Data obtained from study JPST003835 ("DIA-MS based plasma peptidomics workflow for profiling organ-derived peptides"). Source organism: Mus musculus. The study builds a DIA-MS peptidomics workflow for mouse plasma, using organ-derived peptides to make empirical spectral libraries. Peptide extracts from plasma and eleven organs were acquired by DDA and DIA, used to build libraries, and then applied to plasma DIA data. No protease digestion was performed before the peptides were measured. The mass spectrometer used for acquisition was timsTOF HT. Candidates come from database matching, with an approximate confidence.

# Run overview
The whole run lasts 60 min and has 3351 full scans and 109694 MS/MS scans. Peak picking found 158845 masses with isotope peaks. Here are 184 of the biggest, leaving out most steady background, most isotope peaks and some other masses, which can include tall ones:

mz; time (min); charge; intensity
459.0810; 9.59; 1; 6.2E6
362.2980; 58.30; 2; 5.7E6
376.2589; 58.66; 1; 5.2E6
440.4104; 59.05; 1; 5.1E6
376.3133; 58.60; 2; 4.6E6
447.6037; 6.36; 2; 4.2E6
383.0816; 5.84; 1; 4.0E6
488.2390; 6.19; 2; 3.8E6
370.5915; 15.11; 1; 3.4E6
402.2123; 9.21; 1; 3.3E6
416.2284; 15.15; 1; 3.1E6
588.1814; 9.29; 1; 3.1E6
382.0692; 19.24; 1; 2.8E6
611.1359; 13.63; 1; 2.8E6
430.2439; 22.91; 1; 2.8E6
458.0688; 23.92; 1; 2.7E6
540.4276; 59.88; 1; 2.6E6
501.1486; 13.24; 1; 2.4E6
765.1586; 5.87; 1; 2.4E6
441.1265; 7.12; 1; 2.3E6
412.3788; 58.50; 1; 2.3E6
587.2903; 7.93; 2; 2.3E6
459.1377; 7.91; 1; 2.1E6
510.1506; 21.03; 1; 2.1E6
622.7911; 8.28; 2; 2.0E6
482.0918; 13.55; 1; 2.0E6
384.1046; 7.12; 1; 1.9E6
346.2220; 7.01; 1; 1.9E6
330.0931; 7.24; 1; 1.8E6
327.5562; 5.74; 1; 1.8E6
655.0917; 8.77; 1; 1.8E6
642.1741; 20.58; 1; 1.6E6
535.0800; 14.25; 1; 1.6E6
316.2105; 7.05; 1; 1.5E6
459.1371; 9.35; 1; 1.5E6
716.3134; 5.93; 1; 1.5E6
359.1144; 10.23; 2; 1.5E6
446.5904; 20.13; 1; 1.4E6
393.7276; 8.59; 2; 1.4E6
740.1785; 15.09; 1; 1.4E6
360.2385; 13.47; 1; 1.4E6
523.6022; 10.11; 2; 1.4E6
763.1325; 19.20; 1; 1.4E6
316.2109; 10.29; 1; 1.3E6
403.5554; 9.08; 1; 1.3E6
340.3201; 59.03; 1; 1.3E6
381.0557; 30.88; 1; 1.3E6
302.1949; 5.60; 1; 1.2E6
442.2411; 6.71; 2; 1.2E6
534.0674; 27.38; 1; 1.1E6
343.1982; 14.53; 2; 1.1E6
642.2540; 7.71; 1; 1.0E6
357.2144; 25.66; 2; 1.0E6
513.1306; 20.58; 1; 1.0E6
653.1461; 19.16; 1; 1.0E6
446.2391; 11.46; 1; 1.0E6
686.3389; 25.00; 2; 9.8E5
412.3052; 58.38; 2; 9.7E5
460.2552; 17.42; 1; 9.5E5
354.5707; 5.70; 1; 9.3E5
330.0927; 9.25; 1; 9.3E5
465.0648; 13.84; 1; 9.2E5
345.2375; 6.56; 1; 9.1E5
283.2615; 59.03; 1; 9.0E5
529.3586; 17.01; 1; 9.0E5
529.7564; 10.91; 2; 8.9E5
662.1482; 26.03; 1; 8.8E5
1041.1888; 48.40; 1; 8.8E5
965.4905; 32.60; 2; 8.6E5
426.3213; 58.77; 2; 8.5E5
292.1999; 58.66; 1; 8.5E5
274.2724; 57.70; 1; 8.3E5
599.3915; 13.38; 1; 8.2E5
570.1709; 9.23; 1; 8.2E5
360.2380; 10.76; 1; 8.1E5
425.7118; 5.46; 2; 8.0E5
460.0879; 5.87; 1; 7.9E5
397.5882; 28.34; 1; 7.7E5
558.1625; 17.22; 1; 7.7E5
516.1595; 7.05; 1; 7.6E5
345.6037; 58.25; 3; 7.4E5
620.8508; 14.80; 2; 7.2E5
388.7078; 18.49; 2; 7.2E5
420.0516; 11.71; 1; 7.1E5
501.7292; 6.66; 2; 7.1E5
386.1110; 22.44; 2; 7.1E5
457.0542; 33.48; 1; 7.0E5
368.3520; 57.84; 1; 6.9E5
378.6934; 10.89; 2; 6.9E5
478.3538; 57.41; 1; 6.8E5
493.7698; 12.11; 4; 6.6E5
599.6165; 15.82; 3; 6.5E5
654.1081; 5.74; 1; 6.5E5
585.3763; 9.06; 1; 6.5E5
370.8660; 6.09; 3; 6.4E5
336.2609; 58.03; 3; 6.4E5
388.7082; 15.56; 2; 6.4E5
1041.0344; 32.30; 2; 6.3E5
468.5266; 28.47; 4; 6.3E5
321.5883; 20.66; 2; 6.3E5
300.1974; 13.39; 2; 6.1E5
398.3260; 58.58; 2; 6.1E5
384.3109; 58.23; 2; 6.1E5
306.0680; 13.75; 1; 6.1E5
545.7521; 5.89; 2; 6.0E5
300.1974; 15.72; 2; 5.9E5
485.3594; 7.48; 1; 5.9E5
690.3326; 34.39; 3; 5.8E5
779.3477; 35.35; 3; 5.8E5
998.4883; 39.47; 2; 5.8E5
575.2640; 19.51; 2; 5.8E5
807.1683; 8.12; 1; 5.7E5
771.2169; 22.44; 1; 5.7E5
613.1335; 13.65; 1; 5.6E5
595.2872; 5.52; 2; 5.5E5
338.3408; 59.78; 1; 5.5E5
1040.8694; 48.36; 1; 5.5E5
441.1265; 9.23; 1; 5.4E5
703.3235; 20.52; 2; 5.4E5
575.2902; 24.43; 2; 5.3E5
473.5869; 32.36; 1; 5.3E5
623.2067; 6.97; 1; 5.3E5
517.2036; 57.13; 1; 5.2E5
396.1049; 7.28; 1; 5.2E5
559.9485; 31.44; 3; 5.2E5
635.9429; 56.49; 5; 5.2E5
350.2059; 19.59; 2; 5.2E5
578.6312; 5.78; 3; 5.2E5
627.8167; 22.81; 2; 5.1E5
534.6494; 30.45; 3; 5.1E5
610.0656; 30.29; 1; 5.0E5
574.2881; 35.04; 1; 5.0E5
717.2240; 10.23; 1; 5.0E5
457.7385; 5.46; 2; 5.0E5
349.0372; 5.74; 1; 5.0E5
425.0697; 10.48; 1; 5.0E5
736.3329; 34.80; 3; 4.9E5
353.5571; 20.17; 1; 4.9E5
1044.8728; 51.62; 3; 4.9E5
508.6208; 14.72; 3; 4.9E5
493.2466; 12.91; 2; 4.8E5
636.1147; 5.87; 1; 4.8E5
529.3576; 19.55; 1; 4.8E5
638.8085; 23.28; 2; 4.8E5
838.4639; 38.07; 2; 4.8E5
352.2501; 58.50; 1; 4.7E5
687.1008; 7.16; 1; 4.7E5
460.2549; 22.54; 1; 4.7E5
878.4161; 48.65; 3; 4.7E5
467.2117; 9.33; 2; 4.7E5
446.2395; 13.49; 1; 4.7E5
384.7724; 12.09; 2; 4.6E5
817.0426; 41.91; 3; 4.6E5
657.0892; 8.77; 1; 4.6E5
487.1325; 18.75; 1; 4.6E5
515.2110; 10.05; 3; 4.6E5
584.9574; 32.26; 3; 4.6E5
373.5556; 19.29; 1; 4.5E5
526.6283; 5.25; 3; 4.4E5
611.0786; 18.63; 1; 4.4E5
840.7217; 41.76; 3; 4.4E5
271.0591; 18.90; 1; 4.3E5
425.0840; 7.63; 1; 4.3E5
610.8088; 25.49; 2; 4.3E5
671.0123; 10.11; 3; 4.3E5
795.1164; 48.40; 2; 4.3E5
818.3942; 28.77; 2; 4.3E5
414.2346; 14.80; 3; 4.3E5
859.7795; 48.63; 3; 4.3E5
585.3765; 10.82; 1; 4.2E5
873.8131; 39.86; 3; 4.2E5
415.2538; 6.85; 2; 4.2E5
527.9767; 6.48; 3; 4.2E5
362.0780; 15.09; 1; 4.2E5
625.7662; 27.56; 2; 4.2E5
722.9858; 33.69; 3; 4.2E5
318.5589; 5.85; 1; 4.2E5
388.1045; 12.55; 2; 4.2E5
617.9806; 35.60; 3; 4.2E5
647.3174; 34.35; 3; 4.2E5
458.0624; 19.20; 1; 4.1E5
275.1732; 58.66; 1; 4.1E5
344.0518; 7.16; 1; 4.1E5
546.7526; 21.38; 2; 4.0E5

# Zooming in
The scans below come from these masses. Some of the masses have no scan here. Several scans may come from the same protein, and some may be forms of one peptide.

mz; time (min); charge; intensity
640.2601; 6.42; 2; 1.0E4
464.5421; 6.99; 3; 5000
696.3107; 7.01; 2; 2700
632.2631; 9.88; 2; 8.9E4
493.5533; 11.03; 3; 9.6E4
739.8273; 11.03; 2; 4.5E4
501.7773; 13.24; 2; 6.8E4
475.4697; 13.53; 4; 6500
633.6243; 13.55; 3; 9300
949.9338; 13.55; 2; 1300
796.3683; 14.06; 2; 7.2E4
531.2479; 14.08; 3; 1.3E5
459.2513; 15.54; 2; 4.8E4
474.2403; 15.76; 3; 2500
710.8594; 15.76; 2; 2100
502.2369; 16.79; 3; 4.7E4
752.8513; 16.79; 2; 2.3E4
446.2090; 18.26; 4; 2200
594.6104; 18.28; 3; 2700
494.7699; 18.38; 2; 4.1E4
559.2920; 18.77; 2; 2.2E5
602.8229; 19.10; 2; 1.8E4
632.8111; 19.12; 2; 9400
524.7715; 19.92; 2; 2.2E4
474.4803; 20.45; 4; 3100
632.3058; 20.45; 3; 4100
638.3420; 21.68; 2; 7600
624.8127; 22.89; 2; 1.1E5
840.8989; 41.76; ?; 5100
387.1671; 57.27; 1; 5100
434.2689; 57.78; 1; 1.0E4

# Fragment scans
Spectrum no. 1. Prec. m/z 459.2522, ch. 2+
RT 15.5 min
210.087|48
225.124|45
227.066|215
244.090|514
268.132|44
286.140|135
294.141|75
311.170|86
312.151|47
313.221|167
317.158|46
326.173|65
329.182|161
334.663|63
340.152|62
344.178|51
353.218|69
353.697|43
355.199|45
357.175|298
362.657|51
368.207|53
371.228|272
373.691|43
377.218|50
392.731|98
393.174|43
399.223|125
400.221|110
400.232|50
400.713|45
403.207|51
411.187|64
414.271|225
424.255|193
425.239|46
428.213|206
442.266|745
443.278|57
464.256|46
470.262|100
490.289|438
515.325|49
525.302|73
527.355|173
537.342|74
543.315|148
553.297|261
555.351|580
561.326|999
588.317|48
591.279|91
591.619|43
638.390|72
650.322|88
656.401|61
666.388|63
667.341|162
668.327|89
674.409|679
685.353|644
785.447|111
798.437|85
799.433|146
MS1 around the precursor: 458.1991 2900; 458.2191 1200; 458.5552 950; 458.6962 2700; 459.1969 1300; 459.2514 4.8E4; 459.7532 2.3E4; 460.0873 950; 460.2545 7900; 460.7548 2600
Assignment: DQLAKELT [very high, 99%]
From: Chromogranin-A (Chga, P26339)
Matched peaks: 227.07 [b2-17], 244.09 [b2], 329.18 [a3], 334.66 [b6-17^2+], 340.15 [b3-17], 344.18 [y3-18], 353.22 [int KEL-18], 357.18 [b3], 371.23 [int KEL], 392.73 [y7-18^2+], 400.22 [a4], 411.19 [b4-17], 428.21 [b4], 442.27 [int LAKE], 490.29 [y4], 543.32 [y5-18], 561.33 [y5], 656.40 [y6-18], 667.34 [b6-18], 668.33 [b6-17], 674.41 [y6], 685.35 [b6], 785.45 [y7-17], 798.44 [b7]

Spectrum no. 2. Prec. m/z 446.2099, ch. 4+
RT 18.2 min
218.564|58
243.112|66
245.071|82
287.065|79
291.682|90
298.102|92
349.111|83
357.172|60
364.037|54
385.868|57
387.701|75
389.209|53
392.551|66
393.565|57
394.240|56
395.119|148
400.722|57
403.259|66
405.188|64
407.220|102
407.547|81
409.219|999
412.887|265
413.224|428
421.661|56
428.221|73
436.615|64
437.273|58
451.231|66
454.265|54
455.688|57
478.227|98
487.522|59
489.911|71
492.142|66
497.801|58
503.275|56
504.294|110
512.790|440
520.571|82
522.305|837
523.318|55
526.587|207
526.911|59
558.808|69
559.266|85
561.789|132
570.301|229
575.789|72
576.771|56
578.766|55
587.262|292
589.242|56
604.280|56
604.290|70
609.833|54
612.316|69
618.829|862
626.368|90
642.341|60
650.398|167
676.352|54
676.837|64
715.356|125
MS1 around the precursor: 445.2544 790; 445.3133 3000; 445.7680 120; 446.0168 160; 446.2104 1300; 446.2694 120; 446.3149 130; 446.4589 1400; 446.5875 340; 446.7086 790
Assignment: EGEDDPDRSMKLSFR [very high, 99%]
From: Chromogranin-A (Chga, P26339)
Matched peaks: 298.10 [b3-18], 409.22 [y3], 412.89 [y10^3+], 451.23 [y11^3+], 503.28 [int RSMK], 504.29 [y4-18], 512.79 [y8^2+], 522.31 [y4], 561.79 [y9-17^2+], 570.30 [y9^2+], 587.26 [int PDRSM], 618.83 [y10^2+], 650.40 [y5], 715.36 [int PDRSMK]

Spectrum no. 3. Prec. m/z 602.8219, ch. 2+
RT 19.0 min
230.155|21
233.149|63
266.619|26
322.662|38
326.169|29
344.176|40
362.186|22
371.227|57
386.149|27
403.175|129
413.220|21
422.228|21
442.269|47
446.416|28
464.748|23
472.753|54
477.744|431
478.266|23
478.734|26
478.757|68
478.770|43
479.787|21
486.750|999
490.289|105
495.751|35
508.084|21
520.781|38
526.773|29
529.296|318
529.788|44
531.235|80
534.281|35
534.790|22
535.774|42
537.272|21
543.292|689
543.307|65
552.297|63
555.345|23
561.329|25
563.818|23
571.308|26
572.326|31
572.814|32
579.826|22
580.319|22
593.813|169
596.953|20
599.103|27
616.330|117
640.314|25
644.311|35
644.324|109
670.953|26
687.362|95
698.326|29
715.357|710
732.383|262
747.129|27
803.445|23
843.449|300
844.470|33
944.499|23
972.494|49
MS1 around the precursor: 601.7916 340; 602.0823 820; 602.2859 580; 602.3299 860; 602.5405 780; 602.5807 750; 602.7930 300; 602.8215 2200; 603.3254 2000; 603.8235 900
Compared with scan 1, this peptide measures about 287.14 Da heavier. The peaks in common include scan 1's y4 and y5. Shifted by that mass: that scan's b2 to 531.24 (b4 here), b3 to 644.32 (b5 here), b4 to 715.36 (b6 here), b6 to 972.49 (b8 here).
Assignment: RMDQLAKELT [very high, 99%]
From: Chromogranin-A (Chga, P26339)
Matched peaks: 233.15 [y2], 322.66 [b5^2+], 344.18 [y3-18], 362.19 [y3], 371.23 [int KEL], 386.15 [b3-17], 403.18 [b3], 413.22 [b7-18^2+], 422.23 [b7^2+], 442.27 [int LAKE], 477.74 [b8-18^2+], 486.75 [b8^2+], 490.29 [y4], 531.24 [b4], 534.28 [b9-18^2+], 543.29 [b9^2+], 543.31 [y5-18], 561.33 [y5], 593.81 [precursor-18^2+], 644.32 [b5], 687.36 [a6], 698.33 [b6-17], 715.36 [b6], 843.45 [b7], 944.50 [a8], 972.49 [b8]

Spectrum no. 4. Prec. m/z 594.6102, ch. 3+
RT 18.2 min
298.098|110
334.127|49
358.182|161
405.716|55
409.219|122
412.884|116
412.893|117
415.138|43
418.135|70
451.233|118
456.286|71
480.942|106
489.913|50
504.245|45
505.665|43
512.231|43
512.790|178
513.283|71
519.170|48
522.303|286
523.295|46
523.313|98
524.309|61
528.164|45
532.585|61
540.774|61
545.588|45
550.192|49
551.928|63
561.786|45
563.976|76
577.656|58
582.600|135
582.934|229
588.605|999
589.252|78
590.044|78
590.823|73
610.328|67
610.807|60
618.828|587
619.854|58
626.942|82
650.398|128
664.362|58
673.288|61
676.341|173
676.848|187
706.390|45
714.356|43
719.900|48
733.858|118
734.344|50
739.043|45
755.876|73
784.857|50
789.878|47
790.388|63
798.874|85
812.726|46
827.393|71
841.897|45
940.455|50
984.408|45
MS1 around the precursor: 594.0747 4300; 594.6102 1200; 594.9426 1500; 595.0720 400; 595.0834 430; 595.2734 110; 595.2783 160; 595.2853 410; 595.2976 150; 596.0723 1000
Same neutral mass as scan 2, at another charge and at about the same time. Recurring here: scan 2's y3, y4, y5, y8^2+ and y10^2+.
Assignment: EGEDDPDRSMKLSFR [very high, 99%]
From: Chromogranin-A (Chga, P26339)
Matched peaks: 409.22 [y3], 512.79 [y8^2+], 522.30 [y4], 532.59 [y13^3+], 561.79 [y9-17^2+], 588.61 [precursor-18^3+], 618.83 [y10^2+], 650.40 [y5], 676.34 [y11^2+], 676.85 [y11^2+ isotope], 733.86 [y12^2+]

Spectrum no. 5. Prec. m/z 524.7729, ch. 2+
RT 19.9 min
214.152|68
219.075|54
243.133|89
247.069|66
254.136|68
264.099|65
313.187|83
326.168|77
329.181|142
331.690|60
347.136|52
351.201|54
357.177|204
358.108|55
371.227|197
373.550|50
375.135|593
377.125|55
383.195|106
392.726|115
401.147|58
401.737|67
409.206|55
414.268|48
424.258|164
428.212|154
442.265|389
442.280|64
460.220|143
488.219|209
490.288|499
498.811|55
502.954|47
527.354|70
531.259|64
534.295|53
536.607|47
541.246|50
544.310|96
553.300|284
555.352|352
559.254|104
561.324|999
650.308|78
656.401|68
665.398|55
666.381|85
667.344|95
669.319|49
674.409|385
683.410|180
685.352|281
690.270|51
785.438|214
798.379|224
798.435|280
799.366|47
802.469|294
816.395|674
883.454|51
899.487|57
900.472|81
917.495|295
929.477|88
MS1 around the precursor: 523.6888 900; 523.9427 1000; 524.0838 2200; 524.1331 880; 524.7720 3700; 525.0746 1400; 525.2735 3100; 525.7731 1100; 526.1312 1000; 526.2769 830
Relative to scan 1, the neutral mass is about 131.04 Da heavier. The peaks in common include scan 1's y4, y5 and y6. Shifted by that mass: that scan's b2 to 375.14 (b3 here), b3 to 488.22 (b4 here), b4 to 559.25 (b5 here), b6 to 816.40 (b7 here), b7 to 929.48 (b8 here).
Assignment: MDQLAKELT [very high, 99%]
From: Chromogranin-A (Chga, P26339)
Matched peaks: 243.13 [int EL], 313.19 [int QLA], 329.18 [int AKE], 347.14 [a3], 357.18 [int DQL], 358.11 [b3-17], 371.23 [int KEL], 375.14 [b3], 401.74 [y7^2+], 428.21 [int DQLA], 442.27 [int LAKE], 460.22 [a4], 488.22 [b4], 490.29 [y4], 531.26 [a5], 541.25 [b5-18], 559.25 [b5], 561.32 [y5], 656.40 [y6-18], 674.41 [y6], 785.44 [y7-17], 798.38 [b7-18], 799.37 [b7-17], 802.47 [y7], 816.40 [b7], 899.49 [y8-18], 900.47 [y8-17], 917.50 [y8], 929.48 [b8]

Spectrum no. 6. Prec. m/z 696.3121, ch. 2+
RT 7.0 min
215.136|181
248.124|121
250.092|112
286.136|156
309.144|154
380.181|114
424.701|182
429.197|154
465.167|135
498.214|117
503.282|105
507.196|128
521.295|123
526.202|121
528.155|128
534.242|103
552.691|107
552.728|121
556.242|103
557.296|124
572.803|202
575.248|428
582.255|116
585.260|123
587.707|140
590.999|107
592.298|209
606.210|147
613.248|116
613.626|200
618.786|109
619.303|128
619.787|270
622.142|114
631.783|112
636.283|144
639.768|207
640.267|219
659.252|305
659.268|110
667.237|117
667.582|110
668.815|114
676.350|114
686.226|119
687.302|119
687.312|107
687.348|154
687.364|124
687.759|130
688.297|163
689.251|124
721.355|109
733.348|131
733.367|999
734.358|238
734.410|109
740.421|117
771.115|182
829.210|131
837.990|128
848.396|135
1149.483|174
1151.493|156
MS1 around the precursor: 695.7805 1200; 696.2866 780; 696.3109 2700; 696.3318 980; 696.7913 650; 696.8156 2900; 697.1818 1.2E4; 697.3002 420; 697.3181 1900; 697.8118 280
Assignment: LEGEDDPDRSMK [very high, 99%]
From: Chromogranin-A (Chga, P26339)
Matched peaks: 424.70 [y7^2+], 429.20 [b4], 503.28 [y4-18], 575.25 [y10^2+], 639.77 [y11^2+], 640.27 [y11^2+ isotope], 659.25 [b6], 687.30 [precursor-18^2+], 733.37 [y6], 848.40 [y7], 1149.48 [y10]

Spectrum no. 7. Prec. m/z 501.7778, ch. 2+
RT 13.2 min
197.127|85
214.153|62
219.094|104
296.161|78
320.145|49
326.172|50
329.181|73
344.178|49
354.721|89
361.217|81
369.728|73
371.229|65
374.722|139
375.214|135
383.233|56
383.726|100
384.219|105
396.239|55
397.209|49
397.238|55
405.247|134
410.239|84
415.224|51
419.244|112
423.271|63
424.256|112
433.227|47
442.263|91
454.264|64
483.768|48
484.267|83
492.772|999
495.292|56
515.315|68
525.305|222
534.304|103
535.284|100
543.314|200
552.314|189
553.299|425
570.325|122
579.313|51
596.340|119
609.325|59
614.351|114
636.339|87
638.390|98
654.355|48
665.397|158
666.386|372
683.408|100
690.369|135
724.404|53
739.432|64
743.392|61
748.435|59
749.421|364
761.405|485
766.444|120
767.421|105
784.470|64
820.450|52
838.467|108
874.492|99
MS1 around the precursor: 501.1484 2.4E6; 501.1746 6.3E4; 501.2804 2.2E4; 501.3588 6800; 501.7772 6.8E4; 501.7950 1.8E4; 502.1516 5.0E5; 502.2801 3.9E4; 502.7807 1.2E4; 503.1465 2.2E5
Assignment: QLAKELTAE [very high, 99%]
From: Chromogranin-A (Chga, P26339)
Matched peaks: 214.15 [a2], 219.09 [y2], 296.16 [b3-17], 320.15 [y3], 329.18 [int AKE], 371.23 [int KEL], 383.73 [b7-18^2+], 384.22 [b7-17^2+], 415.22 [y4-18], 419.24 [b8-18^2+], 423.27 [b4-18], 424.26 [b4-17], 433.23 [y4], 442.26 [int LAKE], 492.77 [precursor-18^2+], 552.31 [b5-18], 553.30 [b5-17], 570.33 [b5], 665.40 [b6-18], 666.39 [b6-17], 683.41 [b6], 690.37 [y6], 743.39 [y7-18], 761.41 [y7], 766.44 [b7-18], 767.42 [b7-17], 784.47 [b7], 838.47 [b8-17], 874.49 [y8]

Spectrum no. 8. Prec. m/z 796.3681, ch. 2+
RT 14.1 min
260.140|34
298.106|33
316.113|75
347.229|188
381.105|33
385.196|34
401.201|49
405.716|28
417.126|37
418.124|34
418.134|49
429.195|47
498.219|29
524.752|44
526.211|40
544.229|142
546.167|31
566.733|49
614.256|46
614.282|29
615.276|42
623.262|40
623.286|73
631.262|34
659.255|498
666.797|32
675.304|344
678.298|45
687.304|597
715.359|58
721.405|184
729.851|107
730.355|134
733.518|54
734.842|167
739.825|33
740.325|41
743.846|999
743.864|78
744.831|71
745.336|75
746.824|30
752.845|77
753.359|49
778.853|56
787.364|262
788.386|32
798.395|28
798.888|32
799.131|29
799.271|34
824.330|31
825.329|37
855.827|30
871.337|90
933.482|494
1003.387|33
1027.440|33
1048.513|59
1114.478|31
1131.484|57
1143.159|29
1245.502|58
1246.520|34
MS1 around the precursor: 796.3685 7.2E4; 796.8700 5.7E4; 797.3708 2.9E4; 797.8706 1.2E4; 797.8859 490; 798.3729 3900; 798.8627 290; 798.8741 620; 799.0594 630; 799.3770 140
Relative to scan 6, this peptide measures about 200.11 Da heavier. Recurring here: that scan's b4 and b6. Shifted by that mass, divided by the ion's charge: that scan's y6 to 933.48 (y8 here), y7 to 1048.51 (y9 here), y7^2+ to 524.75 (y9^2+ here), y10^2+ to 675.30 (y12^2+ here), y11^2+ to 739.83 (y13^2+ here).
Assignment: LEGEDDPDRSMKLS [very high, 99%]
From: Chromogranin-A (Chga, P26339)
Matched peaks: 298.11 [int EGE-18], 316.11 [int EGE], 347.23 [y3], 401.20 [a4], 417.13 [int GEDD], 429.20 [b4], 524.75 [y9^2+], 526.21 [b5-18], 544.23 [b5], 614.26 [b11-18^2+], 623.26 [b11^2+], 631.26 [a6], 659.26 [b6], 666.80 [y12-17^2+], 675.30 [y12^2+], 678.30 [b12-18^2+], 687.30 [b12^2+], 715.36 [int PDRSMK], 721.41 [y6], 734.84 [b13-18^2+], 739.83 [y13^2+], 740.33 [y13^2+ isotope], 743.85 [b13^2+], 787.36 [precursor-18^2+], 871.34 [b8], 933.48 [y8], 1027.44 [b9], 1048.51 [y9], 1114.48 [b10], 1245.50 [b11]

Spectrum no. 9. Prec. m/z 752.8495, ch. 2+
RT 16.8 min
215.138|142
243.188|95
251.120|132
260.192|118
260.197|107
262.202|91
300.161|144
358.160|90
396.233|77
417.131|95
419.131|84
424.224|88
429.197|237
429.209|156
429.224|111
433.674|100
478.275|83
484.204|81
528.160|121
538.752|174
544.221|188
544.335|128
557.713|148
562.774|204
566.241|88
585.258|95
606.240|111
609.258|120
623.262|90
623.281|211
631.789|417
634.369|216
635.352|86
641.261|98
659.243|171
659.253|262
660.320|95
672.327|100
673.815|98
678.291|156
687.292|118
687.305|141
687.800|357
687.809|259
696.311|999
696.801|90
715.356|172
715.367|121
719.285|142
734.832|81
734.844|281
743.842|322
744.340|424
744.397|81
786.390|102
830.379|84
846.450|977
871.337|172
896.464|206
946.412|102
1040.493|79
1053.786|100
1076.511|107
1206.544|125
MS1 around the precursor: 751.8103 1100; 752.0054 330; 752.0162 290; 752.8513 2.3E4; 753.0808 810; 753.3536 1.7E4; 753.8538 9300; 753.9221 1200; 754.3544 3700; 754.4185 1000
Relative to scan 8, the neutral mass is about 87.04 Da lighter. Shared peaks include scan 8's b4, b5, b6, b8, b11^2+ and b12^2+. Shifted by that mass, divided by the ion's charge: that scan's y3 to 260.20 (y2 here), y6 to 634.37 (y5 here), y8 to 846.45 (y7 here), y12^2+ to 631.79 (y11^2+ here), y13^2+ to 696.31 (y12^2+ here).
Assignment: LEGEDDPDRSMKL [very high, 99%]
From: Chromogranin-A (Chga, P26339)
Matched peaks: 215.14 [a2], 260.20 [y2], 300.16 [b3], 429.20 [b4], 478.28 [y4], 538.75 [y9^2+], 544.22 [b5], 623.26 [b11^2+], 623.28 [y11-17^2+], 631.79 [y11^2+], 634.37 [y5], 659.25 [b6], 678.29 [b12-18^2+], 687.31 [b12^2+], 687.80 [y12-17^2+], 696.31 [y12^2+], 715.36 [int PDRSMK], 743.84 [precursor-18^2+], 744.34 [precursor-17^2+], 846.45 [y7], 871.34 [b8], 1076.51 [y9]

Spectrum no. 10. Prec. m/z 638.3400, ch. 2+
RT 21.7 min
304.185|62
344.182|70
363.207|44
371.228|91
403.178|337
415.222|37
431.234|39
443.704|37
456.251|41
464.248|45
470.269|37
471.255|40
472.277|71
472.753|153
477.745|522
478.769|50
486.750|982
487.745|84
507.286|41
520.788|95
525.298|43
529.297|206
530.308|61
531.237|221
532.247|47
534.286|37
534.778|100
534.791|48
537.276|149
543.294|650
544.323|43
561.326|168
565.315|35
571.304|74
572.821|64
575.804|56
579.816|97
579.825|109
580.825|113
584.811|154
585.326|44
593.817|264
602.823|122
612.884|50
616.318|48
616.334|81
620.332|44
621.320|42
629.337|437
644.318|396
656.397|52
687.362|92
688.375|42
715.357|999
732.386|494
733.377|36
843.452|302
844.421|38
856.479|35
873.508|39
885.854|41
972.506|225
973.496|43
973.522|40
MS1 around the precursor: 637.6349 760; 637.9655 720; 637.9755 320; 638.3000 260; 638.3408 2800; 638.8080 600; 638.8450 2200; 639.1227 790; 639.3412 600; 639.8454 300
Compared with scan 3, this peptide measures about 71.04 Da heavier. Shared peaks include that scan's b3, b4, b5, b6, b7, b8, b8^2+ and b9^2+. Moved by the same mass: scan 3's y2 to 304.19 (y3 here), y4 to 561.33 (y5 here).
Assignment: RMDQLAKELTA [very high, 99%]
From: Chromogranin-A (Chga, P26339)
Matched peaks: 304.19 [y3], 344.18 [int ELT], 371.23 [int KEL], 403.18 [b3], 415.22 [y4-18], 472.28 [int KELT], 477.75 [b8-18^2+], 486.75 [b8^2+], 531.24 [b4], 534.29 [b9-18^2+], 534.78 [b9-17^2+], 534.79 [b9-18^2+ isotope], 543.29 [b9^2+], 561.33 [y5], 584.81 [b10-18^2+], 593.82 [b10^2+], 629.34 [precursor-18^2+], 644.32 [b5], 687.36 [a6], 715.36 [b6], 843.45 [b7], 856.48 [y8-17], 873.51 [y8], 972.51 [b8]

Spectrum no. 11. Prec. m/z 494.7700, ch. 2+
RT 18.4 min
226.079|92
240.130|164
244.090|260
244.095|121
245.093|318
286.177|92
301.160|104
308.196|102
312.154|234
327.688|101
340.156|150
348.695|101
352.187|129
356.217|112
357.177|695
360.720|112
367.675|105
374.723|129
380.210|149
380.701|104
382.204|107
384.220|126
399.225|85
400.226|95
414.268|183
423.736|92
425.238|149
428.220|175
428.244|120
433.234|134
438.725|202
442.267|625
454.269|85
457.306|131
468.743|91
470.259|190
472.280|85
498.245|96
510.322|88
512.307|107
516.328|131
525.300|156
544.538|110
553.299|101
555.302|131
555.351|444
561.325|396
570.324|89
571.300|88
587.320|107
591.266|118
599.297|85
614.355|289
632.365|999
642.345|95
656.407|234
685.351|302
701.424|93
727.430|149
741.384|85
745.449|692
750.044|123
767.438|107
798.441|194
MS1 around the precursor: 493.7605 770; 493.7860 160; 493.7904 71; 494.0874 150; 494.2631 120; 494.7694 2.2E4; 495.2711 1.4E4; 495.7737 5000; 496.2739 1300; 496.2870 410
Against scan 1, this peptide measures about 71.04 Da heavier. Recurring here: that scan's b2, b3, b4, b6 and b7. Shifted by that mass: that scan's y4 to 561.33 (y5 here), y5 to 632.37 (y6 here), y6 to 745.45 (y7 here).
Assignment: DQLAKELTA [very high, 99%]
From: Chromogranin-A (Chga, P26339)
Matched peaks: 226.08 [b2-18], 244.10 [b2], 286.18 [y3-18], 340.16 [b3-17], 357.18 [b3], 428.22 [b4], 428.24 [y8-18^2+], 433.23 [y4], 442.27 [int LAKE], 472.28 [int KELT], 561.33 [y5], 614.36 [y6-18], 632.37 [y6], 685.35 [b6], 727.43 [y7-18], 745.45 [y7], 798.44 [b7]

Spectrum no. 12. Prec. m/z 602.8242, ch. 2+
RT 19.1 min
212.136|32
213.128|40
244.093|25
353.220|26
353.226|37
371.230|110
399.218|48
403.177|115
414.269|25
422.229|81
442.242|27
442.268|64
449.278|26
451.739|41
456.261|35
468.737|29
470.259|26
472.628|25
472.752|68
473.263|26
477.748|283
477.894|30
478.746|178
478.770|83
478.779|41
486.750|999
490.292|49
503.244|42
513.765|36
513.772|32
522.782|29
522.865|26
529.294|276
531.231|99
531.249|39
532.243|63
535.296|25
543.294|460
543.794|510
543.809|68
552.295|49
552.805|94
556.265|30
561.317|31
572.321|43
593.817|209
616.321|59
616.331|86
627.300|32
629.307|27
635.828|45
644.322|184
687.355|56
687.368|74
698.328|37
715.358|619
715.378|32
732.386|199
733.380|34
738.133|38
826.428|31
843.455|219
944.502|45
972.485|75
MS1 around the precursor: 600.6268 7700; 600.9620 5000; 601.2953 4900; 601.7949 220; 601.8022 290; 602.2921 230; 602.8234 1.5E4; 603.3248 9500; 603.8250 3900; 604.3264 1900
The same precursor as scan 3 and at about the same time. Shared peaks include that scan's b6, b7, b7^2+, b8, b8^2+, b9^2+, y4 and y5.
Assignment: RMDQLAKELT [very high, 99%]
From: Chromogranin-A (Chga, P26339)
Matched peaks: 244.09 [int DQ], 353.22 [int KEL-18], 371.23 [int KEL], 403.18 [b3], 422.23 [b7^2+], 442.27 [int LAKE], 473.26 [y4-17], 477.75 [b8-18^2+], 486.75 [b8^2+], 490.29 [y4], 503.24 [a4], 531.23 [b4], 543.29 [b9^2+], 543.79 [b9^2+ isotope], 561.32 [y5], 593.82 [precursor-18^2+], 616.32 [a5], 627.30 [b5-17], 644.32 [b5], 698.33 [b6-17], 715.36 [b6], 826.43 [b7-17], 843.46 [b7], 944.50 [a8], 972.49 [b8]

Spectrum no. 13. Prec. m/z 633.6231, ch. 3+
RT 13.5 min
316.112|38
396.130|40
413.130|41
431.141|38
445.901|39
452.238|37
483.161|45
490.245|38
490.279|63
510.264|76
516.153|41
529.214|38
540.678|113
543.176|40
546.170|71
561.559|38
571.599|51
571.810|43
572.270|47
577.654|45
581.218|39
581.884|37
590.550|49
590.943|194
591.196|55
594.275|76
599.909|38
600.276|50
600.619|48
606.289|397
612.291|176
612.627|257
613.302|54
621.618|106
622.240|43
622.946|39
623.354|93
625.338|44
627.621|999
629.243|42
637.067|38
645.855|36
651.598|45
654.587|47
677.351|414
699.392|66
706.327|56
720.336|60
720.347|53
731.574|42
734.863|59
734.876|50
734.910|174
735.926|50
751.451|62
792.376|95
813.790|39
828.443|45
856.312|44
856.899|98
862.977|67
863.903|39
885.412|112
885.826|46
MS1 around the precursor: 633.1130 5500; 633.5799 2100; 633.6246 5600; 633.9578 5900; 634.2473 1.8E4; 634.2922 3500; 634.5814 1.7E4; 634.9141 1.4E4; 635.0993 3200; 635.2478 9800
Compared with scan 4, this peptide measures about 117.04 Da heavier. Shifted by that mass, divided by the ion's charge: scan 4's y10^2+ to 677.35 (y11^2+ here), y11^2+ to 734.86 (y12^2+ here), y12^2+ to 792.38 (y13^2+ here), y13^3+ to 571.60 (y14^3+ here).
Assignment: EGEDDPDRSM[+15.9949]KLSFRT [very high, 99%]
From: Chromogranin-A (Chga, P26339)
Matched peaks: 316.11 [b3], 413.13 [b4-18], 431.14 [b4], 510.26 [y4], 546.17 [b5], 571.60 [y14^3+], 612.29 [precursor-64^3+], 612.63 [precursor-64^3+ isotope], 623.35 [y5], 627.62 [precursor-18^3+], 677.35 [y11^2+], 734.86 [y12^2+], 751.45 [y6], 792.38 [y13^2+], 856.90 [y14^2+], 885.41 [y15^2+]

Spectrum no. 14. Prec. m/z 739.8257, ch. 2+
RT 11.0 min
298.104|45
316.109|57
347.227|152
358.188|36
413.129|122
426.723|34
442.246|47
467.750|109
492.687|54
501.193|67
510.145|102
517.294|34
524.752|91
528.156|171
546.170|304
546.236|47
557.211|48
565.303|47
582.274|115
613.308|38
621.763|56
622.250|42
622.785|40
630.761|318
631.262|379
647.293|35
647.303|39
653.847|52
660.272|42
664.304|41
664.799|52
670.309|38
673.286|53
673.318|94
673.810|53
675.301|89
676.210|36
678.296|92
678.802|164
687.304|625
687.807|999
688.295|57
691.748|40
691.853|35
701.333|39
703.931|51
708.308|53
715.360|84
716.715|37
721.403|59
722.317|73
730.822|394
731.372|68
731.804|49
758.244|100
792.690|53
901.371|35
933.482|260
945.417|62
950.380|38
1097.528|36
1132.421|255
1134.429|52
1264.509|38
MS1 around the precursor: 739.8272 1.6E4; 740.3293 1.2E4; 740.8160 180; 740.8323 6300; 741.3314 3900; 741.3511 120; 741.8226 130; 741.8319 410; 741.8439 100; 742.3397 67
Relative to scan 8, the neutral mass is about 113.08 Da lighter. The peaks in common include scan 8's y3, y6, y8, y9^2+ and y12^2+. Moved by the same mass, divided by the ion's charge: scan 8's b4 to 316.11 (b3 here), b6 to 546.17 (b5 here), b8 to 758.24 (b7 here), b11 to 1132.42 (b10 here), b12^2+ to 630.76 (b11^2+ here).
Assignment: EGEDDPDRSMKLS [very high, 99%]
From: Chromogranin-A (Chga, P26339)
Matched peaks: 298.10 [b3-18], 316.11 [b3], 347.23 [y3], 413.13 [b4-18], 492.69 [b9-17^2+], 501.19 [b9^2+], 524.75 [y9^2+], 528.16 [b5-18], 546.17 [b5], 565.30 [y5], 582.27 [y10^2+], 621.76 [b11-18^2+], 622.25 [b11-17^2+], 630.76 [b11^2+], 631.26 [b11^2+ isotope], 675.30 [y12^2+], 678.30 [b12-18^2+], 678.80 [b12-17^2+], 687.30 [b12^2+], 687.81 [b12^2+ isotope], 715.36 [int PDRSMK], 721.40 [y6], 730.82 [precursor-18^2+], 758.24 [b7], 933.48 [y8], 1132.42 [b10]

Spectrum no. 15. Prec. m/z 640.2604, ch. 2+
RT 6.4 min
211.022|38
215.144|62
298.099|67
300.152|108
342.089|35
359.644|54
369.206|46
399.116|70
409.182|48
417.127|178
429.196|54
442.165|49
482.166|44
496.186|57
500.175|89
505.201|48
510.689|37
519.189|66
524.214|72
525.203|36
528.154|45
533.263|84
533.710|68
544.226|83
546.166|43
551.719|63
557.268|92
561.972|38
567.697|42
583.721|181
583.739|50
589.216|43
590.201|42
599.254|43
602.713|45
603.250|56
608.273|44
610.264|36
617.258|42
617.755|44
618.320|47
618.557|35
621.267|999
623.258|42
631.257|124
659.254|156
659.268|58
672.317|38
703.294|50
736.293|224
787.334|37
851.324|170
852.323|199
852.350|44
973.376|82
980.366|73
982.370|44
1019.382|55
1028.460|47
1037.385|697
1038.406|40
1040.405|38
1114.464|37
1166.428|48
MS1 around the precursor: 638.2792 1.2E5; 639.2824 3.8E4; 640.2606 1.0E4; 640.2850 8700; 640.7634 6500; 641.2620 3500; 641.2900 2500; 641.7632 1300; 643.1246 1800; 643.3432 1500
Against scan 6, this peptide measures about 112.10 Da lighter. The peaks in common include scan 6's b4 and b6. Shifted by that mass, divided by the ion's charge: scan 6's y6 to 621.27 (y5 here), y7 to 736.29 (y6 here), y10 to 1037.39 (y9 here), y10^2+ to 519.19 (y9^2+ here), y11^2+ to 583.72 (y10^2+ here).
Assignment: LEGEDDPDRSM[+15.9949] [very high, 99%]
From: Chromogranin-A (Chga, P26339)
Matched peaks: 300.15 [b3], 359.64 [y6-18^2+], 409.18 [y3], 417.13 [int GEDD], 429.20 [b4], 482.17 [y8-17^2+], 510.69 [y9-17^2+], 519.19 [y9^2+], 524.21 [y4], 544.23 [b5], 551.72 [y10-64^2+], 557.27 [y5-64], 583.72 [y10^2+], 603.25 [y5-18], 621.27 [y5], 631.26 [precursor-18^2+], 659.25 [b6], 736.29 [y6], 851.32 [y7], 980.37 [y8], 1019.38 [y9-18], 1037.39 [y9], 1114.46 [b10], 1166.43 [y10]

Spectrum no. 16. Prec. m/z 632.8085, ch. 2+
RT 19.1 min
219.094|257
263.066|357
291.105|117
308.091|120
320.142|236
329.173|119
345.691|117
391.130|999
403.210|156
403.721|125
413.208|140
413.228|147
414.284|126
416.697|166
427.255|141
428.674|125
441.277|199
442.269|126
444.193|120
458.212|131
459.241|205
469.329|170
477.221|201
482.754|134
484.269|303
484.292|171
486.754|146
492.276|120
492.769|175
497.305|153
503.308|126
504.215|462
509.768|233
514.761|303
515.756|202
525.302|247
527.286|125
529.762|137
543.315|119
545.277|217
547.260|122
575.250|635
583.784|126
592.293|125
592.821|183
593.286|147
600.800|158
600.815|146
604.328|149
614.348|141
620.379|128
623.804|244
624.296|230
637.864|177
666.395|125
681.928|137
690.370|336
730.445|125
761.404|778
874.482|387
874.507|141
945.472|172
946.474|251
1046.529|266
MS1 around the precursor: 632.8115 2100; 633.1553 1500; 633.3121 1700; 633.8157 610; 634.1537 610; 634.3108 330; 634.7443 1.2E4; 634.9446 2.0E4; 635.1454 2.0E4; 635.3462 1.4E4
Against scan 7, the neutral mass is about 262.06 Da heavier. Recurring here: scan 7's y2, y3, y6, y7 and y8. Shifted by that mass: scan 7's b6 to 945.47 (b8 here), b7 to 1046.53 (b9 here).
Assignment: M[+15.9949]DQLAKELTAE [very high, 99%]
From: Chromogranin-A (Chga, P26339)
Matched peaks: 219.09 [y2], 263.07 [b2], 320.14 [y3], 345.69 [y6^2+], 391.13 [b3], 416.70 [b7^2+], 442.27 [int LAKE], 492.77 [y9-18^2+], 504.22 [b4], 514.76 [b9-18^2+], 575.25 [b5], 623.80 [precursor-18^2+], 624.30 [precursor-17^2+], 690.37 [y6], 761.40 [y7], 874.48 [y8], 945.47 [b8], 1046.53 [b9]

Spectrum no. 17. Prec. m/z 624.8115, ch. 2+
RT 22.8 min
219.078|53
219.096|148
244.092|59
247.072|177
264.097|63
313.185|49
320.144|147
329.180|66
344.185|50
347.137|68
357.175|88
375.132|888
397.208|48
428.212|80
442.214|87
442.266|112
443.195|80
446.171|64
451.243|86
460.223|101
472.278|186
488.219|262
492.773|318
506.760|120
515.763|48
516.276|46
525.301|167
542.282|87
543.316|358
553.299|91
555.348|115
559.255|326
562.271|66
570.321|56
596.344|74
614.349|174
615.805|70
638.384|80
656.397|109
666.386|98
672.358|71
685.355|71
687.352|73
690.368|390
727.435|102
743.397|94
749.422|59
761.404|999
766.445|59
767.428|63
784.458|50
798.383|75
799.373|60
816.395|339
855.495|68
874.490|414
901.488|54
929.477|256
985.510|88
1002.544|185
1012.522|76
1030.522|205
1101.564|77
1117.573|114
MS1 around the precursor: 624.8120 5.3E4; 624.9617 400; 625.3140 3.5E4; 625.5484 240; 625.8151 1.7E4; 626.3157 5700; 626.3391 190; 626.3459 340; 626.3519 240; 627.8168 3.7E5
Against scan 16, this peptide measures about 15.99 Da lighter. The peaks in common include that scan's y2, y3, y6, y7 and y8. Moved by the same mass: scan 16's b2 to 247.07, b3 to 375.13, b4 to 488.22, b5 to 559.26, b8 to 929.48.
Assignment: MDQLAKELTAE [very high, 99%]
From: Chromogranin-A (Chga, P26339)
Matched peaks: 219.08 [a2], 219.10 [y2], 244.09 [int DQ], 247.07 [b2], 313.19 [int QLA], 320.14 [y3], 329.18 [int AKE], 347.14 [a3], 357.18 [int DQL], 375.13 [b3], 428.21 [int DQLA], 442.27 [int LAKE], 460.22 [a4], 472.28 [int KELT], 488.22 [b4], 492.77 [y9-18^2+], 506.76 [b9-18^2+], 515.76 [b9^2+], 542.28 [b10-18^2+], 559.26 [b5], 562.27 [y5], 615.81 [precursor-18^2+], 672.36 [y6-18], 687.35 [b6], 690.37 [y6], 743.40 [y7-18], 761.40 [y7], 798.38 [b7-18], 799.37 [b7-17], 816.40 [b7], 874.49 [y8], 929.48 [b8], 985.51 [y9-17], 1002.54 [y9], 1012.52 [b9-18], 1030.52 [b9], 1101.56 [b10], 1117.57 [y10]

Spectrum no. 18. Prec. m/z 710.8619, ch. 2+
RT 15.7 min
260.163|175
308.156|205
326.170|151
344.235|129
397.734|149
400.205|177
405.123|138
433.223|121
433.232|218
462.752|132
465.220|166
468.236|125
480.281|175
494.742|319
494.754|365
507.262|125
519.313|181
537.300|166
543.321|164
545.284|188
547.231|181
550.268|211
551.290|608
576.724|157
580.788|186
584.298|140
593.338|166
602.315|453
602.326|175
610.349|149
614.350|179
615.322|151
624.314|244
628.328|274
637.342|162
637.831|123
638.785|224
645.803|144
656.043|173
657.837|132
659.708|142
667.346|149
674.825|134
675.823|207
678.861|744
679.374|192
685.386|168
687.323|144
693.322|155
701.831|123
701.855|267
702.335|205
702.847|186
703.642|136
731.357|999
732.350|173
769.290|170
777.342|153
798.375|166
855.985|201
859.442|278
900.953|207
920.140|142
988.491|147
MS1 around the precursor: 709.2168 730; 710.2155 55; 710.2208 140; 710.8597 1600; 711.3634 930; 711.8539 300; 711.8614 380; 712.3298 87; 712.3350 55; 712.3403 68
Compared with scan 16, this peptide measures about 156.11 Da heavier. Moved by the same mass, divided by the ion's charge: that scan's b3 to 547.23 (b4 here), b5 to 731.36 (b6 here), b7^2+ to 494.74 (b8^2+ here).
Assignment: RM[+15.9949]DQLAKELTAE [very high, 99%]
From: Chromogranin-A (Chga, P26339)
Matched peaks: 433.23 [y4], 494.74 [b8^2+], 547.23 [b4], 551.29 [b9^2+], 628.33 [b11-18^2+], 637.34 [b11^2+], 678.86 [precursor-64^2+], 701.86 [precursor-18^2+], 702.34 [precursor-17^2+], 731.36 [b6], 859.44 [b7], 988.49 [b8]

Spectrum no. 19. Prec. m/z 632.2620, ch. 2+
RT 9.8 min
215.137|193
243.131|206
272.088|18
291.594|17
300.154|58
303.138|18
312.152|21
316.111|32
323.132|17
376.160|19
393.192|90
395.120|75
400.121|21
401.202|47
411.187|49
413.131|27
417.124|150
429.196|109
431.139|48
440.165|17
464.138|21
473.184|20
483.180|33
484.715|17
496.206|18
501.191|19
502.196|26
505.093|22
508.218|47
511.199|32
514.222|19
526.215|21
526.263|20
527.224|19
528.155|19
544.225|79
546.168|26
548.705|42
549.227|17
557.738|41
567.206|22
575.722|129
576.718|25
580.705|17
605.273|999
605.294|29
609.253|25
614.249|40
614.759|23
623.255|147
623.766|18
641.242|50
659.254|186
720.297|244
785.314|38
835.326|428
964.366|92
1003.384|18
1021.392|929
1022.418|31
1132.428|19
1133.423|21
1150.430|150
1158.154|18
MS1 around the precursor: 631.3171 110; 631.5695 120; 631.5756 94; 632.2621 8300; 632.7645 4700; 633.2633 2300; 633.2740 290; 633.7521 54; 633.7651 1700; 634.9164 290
Against scan 15, the neutral mass is about 16.00 Da lighter. Shared peaks include that scan's b3, b4, b5 and b6. Shifted by that mass: that scan's y3 to 393.19, y4 to 508.22, y5 to 605.27, y6 to 720.30, y7 to 835.33.
Assignment: LEGEDDPDRSM [very high, 99%]
From: Chromogranin-A (Chga, P26339)
Matched peaks: 215.14 [a2], 243.13 [b2], 300.15 [b3], 303.14 [y5^2+], 316.11 [int EGE], 376.16 [y3-17], 393.19 [y3], 401.20 [a4], 411.19 [b4-18], 417.12 [int GEDD], 429.20 [b4], 431.14 [int EGED], 502.20 [y9-18^2+], 508.22 [y4], 511.20 [y9^2+], 514.22 [b9^2+], 526.22 [b5-18], 544.23 [b5], 549.23 [b10-17^2+], 557.74 [b10^2+], 567.21 [y10-17^2+], 575.72 [y10^2+], 605.27 [y5], 623.26 [precursor-18^2+], 641.24 [b6-18], 659.25 [b6], 720.30 [y6], 835.33 [y7], 964.37 [y8], 1003.38 [y9-18], 1021.39 [y9], 1132.43 [y10-18], 1133.42 [y10-17], 1150.43 [y10]

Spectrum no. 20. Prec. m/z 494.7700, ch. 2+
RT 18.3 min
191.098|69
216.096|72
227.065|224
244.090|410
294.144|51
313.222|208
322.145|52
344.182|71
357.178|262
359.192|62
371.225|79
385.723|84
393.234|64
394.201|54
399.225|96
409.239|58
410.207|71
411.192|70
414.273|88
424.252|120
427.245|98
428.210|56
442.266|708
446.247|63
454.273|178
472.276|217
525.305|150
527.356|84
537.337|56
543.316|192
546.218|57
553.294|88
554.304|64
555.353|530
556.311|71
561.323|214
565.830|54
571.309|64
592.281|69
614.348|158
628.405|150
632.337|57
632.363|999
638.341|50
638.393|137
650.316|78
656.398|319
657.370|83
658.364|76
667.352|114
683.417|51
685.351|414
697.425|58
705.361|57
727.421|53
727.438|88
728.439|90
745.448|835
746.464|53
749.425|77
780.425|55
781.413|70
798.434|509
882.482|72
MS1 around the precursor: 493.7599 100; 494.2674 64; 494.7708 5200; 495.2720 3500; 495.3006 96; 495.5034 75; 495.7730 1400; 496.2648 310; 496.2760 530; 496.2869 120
Same precursor as scan 11 and at about the same time. Recurring here: that scan's b2, b3, b4, b6, b7, y5, y6 and y7.
Assignment: DQLAKELTA [very high, 99%]
From: Chromogranin-A (Chga, P26339)
Matched peaks: 216.10 [a2], 227.07 [b2-17], 244.09 [b2], 313.22 [int LAK], 344.18 [int ELT], 357.18 [b3], 410.21 [b4-18], 411.19 [b4-17], 428.21 [b4], 442.27 [int LAKE], 472.28 [int KELT], 543.32 [y5-18], 556.31 [b5], 561.32 [y5], 614.35 [y6-18], 632.36 [y6], 667.35 [b6-18], 685.35 [b6], 727.44 [y7-18], 745.45 [y7], 780.43 [b7-18], 781.41 [b7-17], 798.43 [b7]

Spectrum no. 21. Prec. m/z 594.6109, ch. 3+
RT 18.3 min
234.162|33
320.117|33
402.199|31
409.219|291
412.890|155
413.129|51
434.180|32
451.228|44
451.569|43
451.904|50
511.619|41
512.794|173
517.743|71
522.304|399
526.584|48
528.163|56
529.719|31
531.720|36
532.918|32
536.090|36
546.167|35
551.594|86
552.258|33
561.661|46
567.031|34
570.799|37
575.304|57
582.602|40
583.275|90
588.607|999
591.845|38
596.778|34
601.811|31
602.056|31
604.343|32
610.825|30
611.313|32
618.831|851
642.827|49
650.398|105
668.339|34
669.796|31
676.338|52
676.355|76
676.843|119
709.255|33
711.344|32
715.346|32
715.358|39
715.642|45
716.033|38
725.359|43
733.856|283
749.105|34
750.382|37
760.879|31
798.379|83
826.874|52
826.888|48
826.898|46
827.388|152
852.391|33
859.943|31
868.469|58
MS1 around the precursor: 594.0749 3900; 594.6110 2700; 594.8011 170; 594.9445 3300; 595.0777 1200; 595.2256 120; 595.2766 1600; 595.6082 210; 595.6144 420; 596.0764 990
The same neutral mass as scan 2, in a different charge state and at about the same time. Recurring here: scan 2's y3, y4, y5, y8^2+ and y10^2+.
Assignment: EGEDDPDRSMKLSFR [very high, 99%]
From: Chromogranin-A (Chga, P26339)
Matched peaks: 409.22 [y3], 413.13 [b4-18], 512.79 [y8^2+], 522.30 [y4], 546.17 [b5], 551.59 [y14^3+], 588.61 [precursor-18^3+], 618.83 [y10^2+], 650.40 [y5], 676.34 [y11^2+], 715.36 [int PDRSMK], 733.86 [y12^2+], 798.38 [y13^2+], 826.89 [y14^2+], 868.47 [y7]

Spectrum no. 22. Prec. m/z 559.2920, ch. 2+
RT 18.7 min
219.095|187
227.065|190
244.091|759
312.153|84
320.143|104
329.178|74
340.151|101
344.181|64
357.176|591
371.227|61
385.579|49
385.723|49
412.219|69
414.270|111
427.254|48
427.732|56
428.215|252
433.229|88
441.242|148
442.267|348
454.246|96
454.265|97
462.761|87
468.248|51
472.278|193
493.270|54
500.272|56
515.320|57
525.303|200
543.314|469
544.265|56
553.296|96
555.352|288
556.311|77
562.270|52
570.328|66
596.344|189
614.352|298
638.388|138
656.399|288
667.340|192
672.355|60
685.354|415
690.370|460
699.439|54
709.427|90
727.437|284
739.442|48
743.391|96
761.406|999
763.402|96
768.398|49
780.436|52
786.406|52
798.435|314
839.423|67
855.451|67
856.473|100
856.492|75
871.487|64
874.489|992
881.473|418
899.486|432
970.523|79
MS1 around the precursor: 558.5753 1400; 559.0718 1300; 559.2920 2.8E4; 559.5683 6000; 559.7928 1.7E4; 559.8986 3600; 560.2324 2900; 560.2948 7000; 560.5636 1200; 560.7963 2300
Compared with scan 7, this peptide measures about 115.03 Da heavier. Shared peaks include scan 7's y2, y3, y4, y6, y7 and y8. Shifted by that mass: scan 7's b5 to 685.35 (b6 here), b6 to 798.44 (b7 here), b7 to 899.49 (b8 here).
Assignment: DQLAKELTAE [very high, 99%]
From: Chromogranin-A (Chga, P26339)
Matched peaks: 219.10 [y2], 227.07 [b2-17], 244.09 [b2], 320.14 [y3], 329.18 [a3], 340.15 [b3-17], 344.18 [int ELT], 357.18 [b3], 371.23 [int KEL], 428.22 [b4], 433.23 [y4], 441.24 [b8-18^2+], 442.27 [int LAKE], 472.28 [int KELT], 493.27 [y9-17^2+], 544.27 [y5-18], 556.31 [b5], 562.27 [y5], 667.34 [b6-18], 672.36 [y6-18], 685.35 [b6], 690.37 [y6], 743.39 [y7-18], 761.41 [y7], 780.44 [b7-18], 798.44 [b7], 856.47 [y8-18], 871.49 [a8], 874.49 [y8], 881.47 [b8-18], 899.49 [b8], 970.52 [b9]

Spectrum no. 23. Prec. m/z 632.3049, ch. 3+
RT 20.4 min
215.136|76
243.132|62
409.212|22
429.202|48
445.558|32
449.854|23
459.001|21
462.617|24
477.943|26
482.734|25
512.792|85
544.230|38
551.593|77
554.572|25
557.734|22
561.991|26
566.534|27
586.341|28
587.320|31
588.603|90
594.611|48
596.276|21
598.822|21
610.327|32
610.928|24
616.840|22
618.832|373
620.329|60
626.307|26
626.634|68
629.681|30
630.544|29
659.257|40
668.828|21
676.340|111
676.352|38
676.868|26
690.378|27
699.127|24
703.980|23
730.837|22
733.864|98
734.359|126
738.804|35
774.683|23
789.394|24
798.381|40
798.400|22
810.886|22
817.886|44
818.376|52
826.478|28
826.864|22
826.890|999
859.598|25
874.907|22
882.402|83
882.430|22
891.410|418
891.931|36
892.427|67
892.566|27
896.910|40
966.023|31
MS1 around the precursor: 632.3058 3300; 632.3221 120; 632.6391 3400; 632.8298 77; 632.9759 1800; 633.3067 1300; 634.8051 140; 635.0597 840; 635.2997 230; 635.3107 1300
Relative to scan 21, the neutral mass is about 113.08 Da heavier. Recurring here: scan 21's y3, y8^2+, y10^2+, y11^2+, y12^2+, y13^2+, y14^2+ and y14^3+. Shifted by that mass: scan 21's b5 to 659.26 (b6 here).
Assignment: LEGEDDPDRSMKLSFR [very high, 99%]
From: Chromogranin-A (Chga, P26339)
Matched peaks: 215.14 [a2], 243.13 [b2], 409.21 [y3], 429.20 [b4], 512.79 [y8^2+], 544.23 [b5], 551.59 [y14^3+], 557.73 [b10^2+], 594.61 [y15^3+], 610.33 [y10-17^2+], 618.83 [y10^2+], 626.31 [precursor-18^3+], 626.63 [precursor-17^3+], 659.26 [b6], 676.34 [y11^2+], 733.86 [y12^2+], 734.36 [y12^2+ isotope], 798.38 [y13^2+], 817.89 [y14-18^2+], 818.38 [y14-17^2+], 826.89 [y14^2+], 882.40 [y15-18^2+], 891.41 [y15^2+]

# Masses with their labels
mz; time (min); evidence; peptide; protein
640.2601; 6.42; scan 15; LEGEDDPDRSM[+15.9949]; Chga
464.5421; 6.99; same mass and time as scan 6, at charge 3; LEGEDDPDRSMK; Chga
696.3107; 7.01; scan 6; LEGEDDPDRSMK; Chga
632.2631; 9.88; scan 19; LEGEDDPDRSM; Chga
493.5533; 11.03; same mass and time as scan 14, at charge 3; EGEDDPDRSMKLS; Chga
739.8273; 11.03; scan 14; EGEDDPDRSMKLS; Chga
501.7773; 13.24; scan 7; QLAKELTAE; Chga
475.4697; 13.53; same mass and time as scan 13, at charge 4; EGEDDPDRSM[+15.9949]KLSFRT; Chga
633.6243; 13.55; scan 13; EGEDDPDRSM[+15.9949]KLSFRT; Chga
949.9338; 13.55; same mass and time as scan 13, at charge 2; EGEDDPDRSM[+15.9949]KLSFRT; Chga
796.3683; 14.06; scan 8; LEGEDDPDRSMKLS; Chga
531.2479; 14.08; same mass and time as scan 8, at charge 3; LEGEDDPDRSMKLS; Chga
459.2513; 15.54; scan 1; DQLAKELT; Chga
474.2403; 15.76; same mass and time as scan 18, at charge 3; RM[+15.9949]DQLAKELTAE; Chga
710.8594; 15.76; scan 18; RM[+15.9949]DQLAKELTAE; Chga
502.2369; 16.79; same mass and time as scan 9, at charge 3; LEGEDDPDRSMKL; Chga
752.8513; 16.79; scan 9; LEGEDDPDRSMKL; Chga
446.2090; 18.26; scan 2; EGEDDPDRSMKLSFR; Chga
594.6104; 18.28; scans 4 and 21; EGEDDPDRSMKLSFR; Chga
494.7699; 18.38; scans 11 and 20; DQLAKELTA; Chga
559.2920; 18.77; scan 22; DQLAKELTAE; Chga
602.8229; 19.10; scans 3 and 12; RMDQLAKELT; Chga
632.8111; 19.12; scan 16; M[+15.9949]DQLAKELTAE; Chga
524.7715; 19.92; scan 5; MDQLAKELT; Chga
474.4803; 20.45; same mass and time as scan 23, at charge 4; LEGEDDPDRSMKLSFR; Chga
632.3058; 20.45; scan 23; LEGEDDPDRSMKLSFR; Chga
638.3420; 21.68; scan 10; RMDQLAKELTA; Chga
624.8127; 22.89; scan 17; MDQLAKELTAE; Chga
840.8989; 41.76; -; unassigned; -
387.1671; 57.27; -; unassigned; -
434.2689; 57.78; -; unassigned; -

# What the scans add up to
- Scans 1, 2, 3, 4, 5, 6, 7, 8, 9, 10, 11, 12, 13, 14, 15, 16, 17, 18, 19, 20, 21, 22 and 23: 17 peptides of Chromogranin-A (Chga, P26339). These scans cover residues 360-371 and 374-390 of its 463 residues.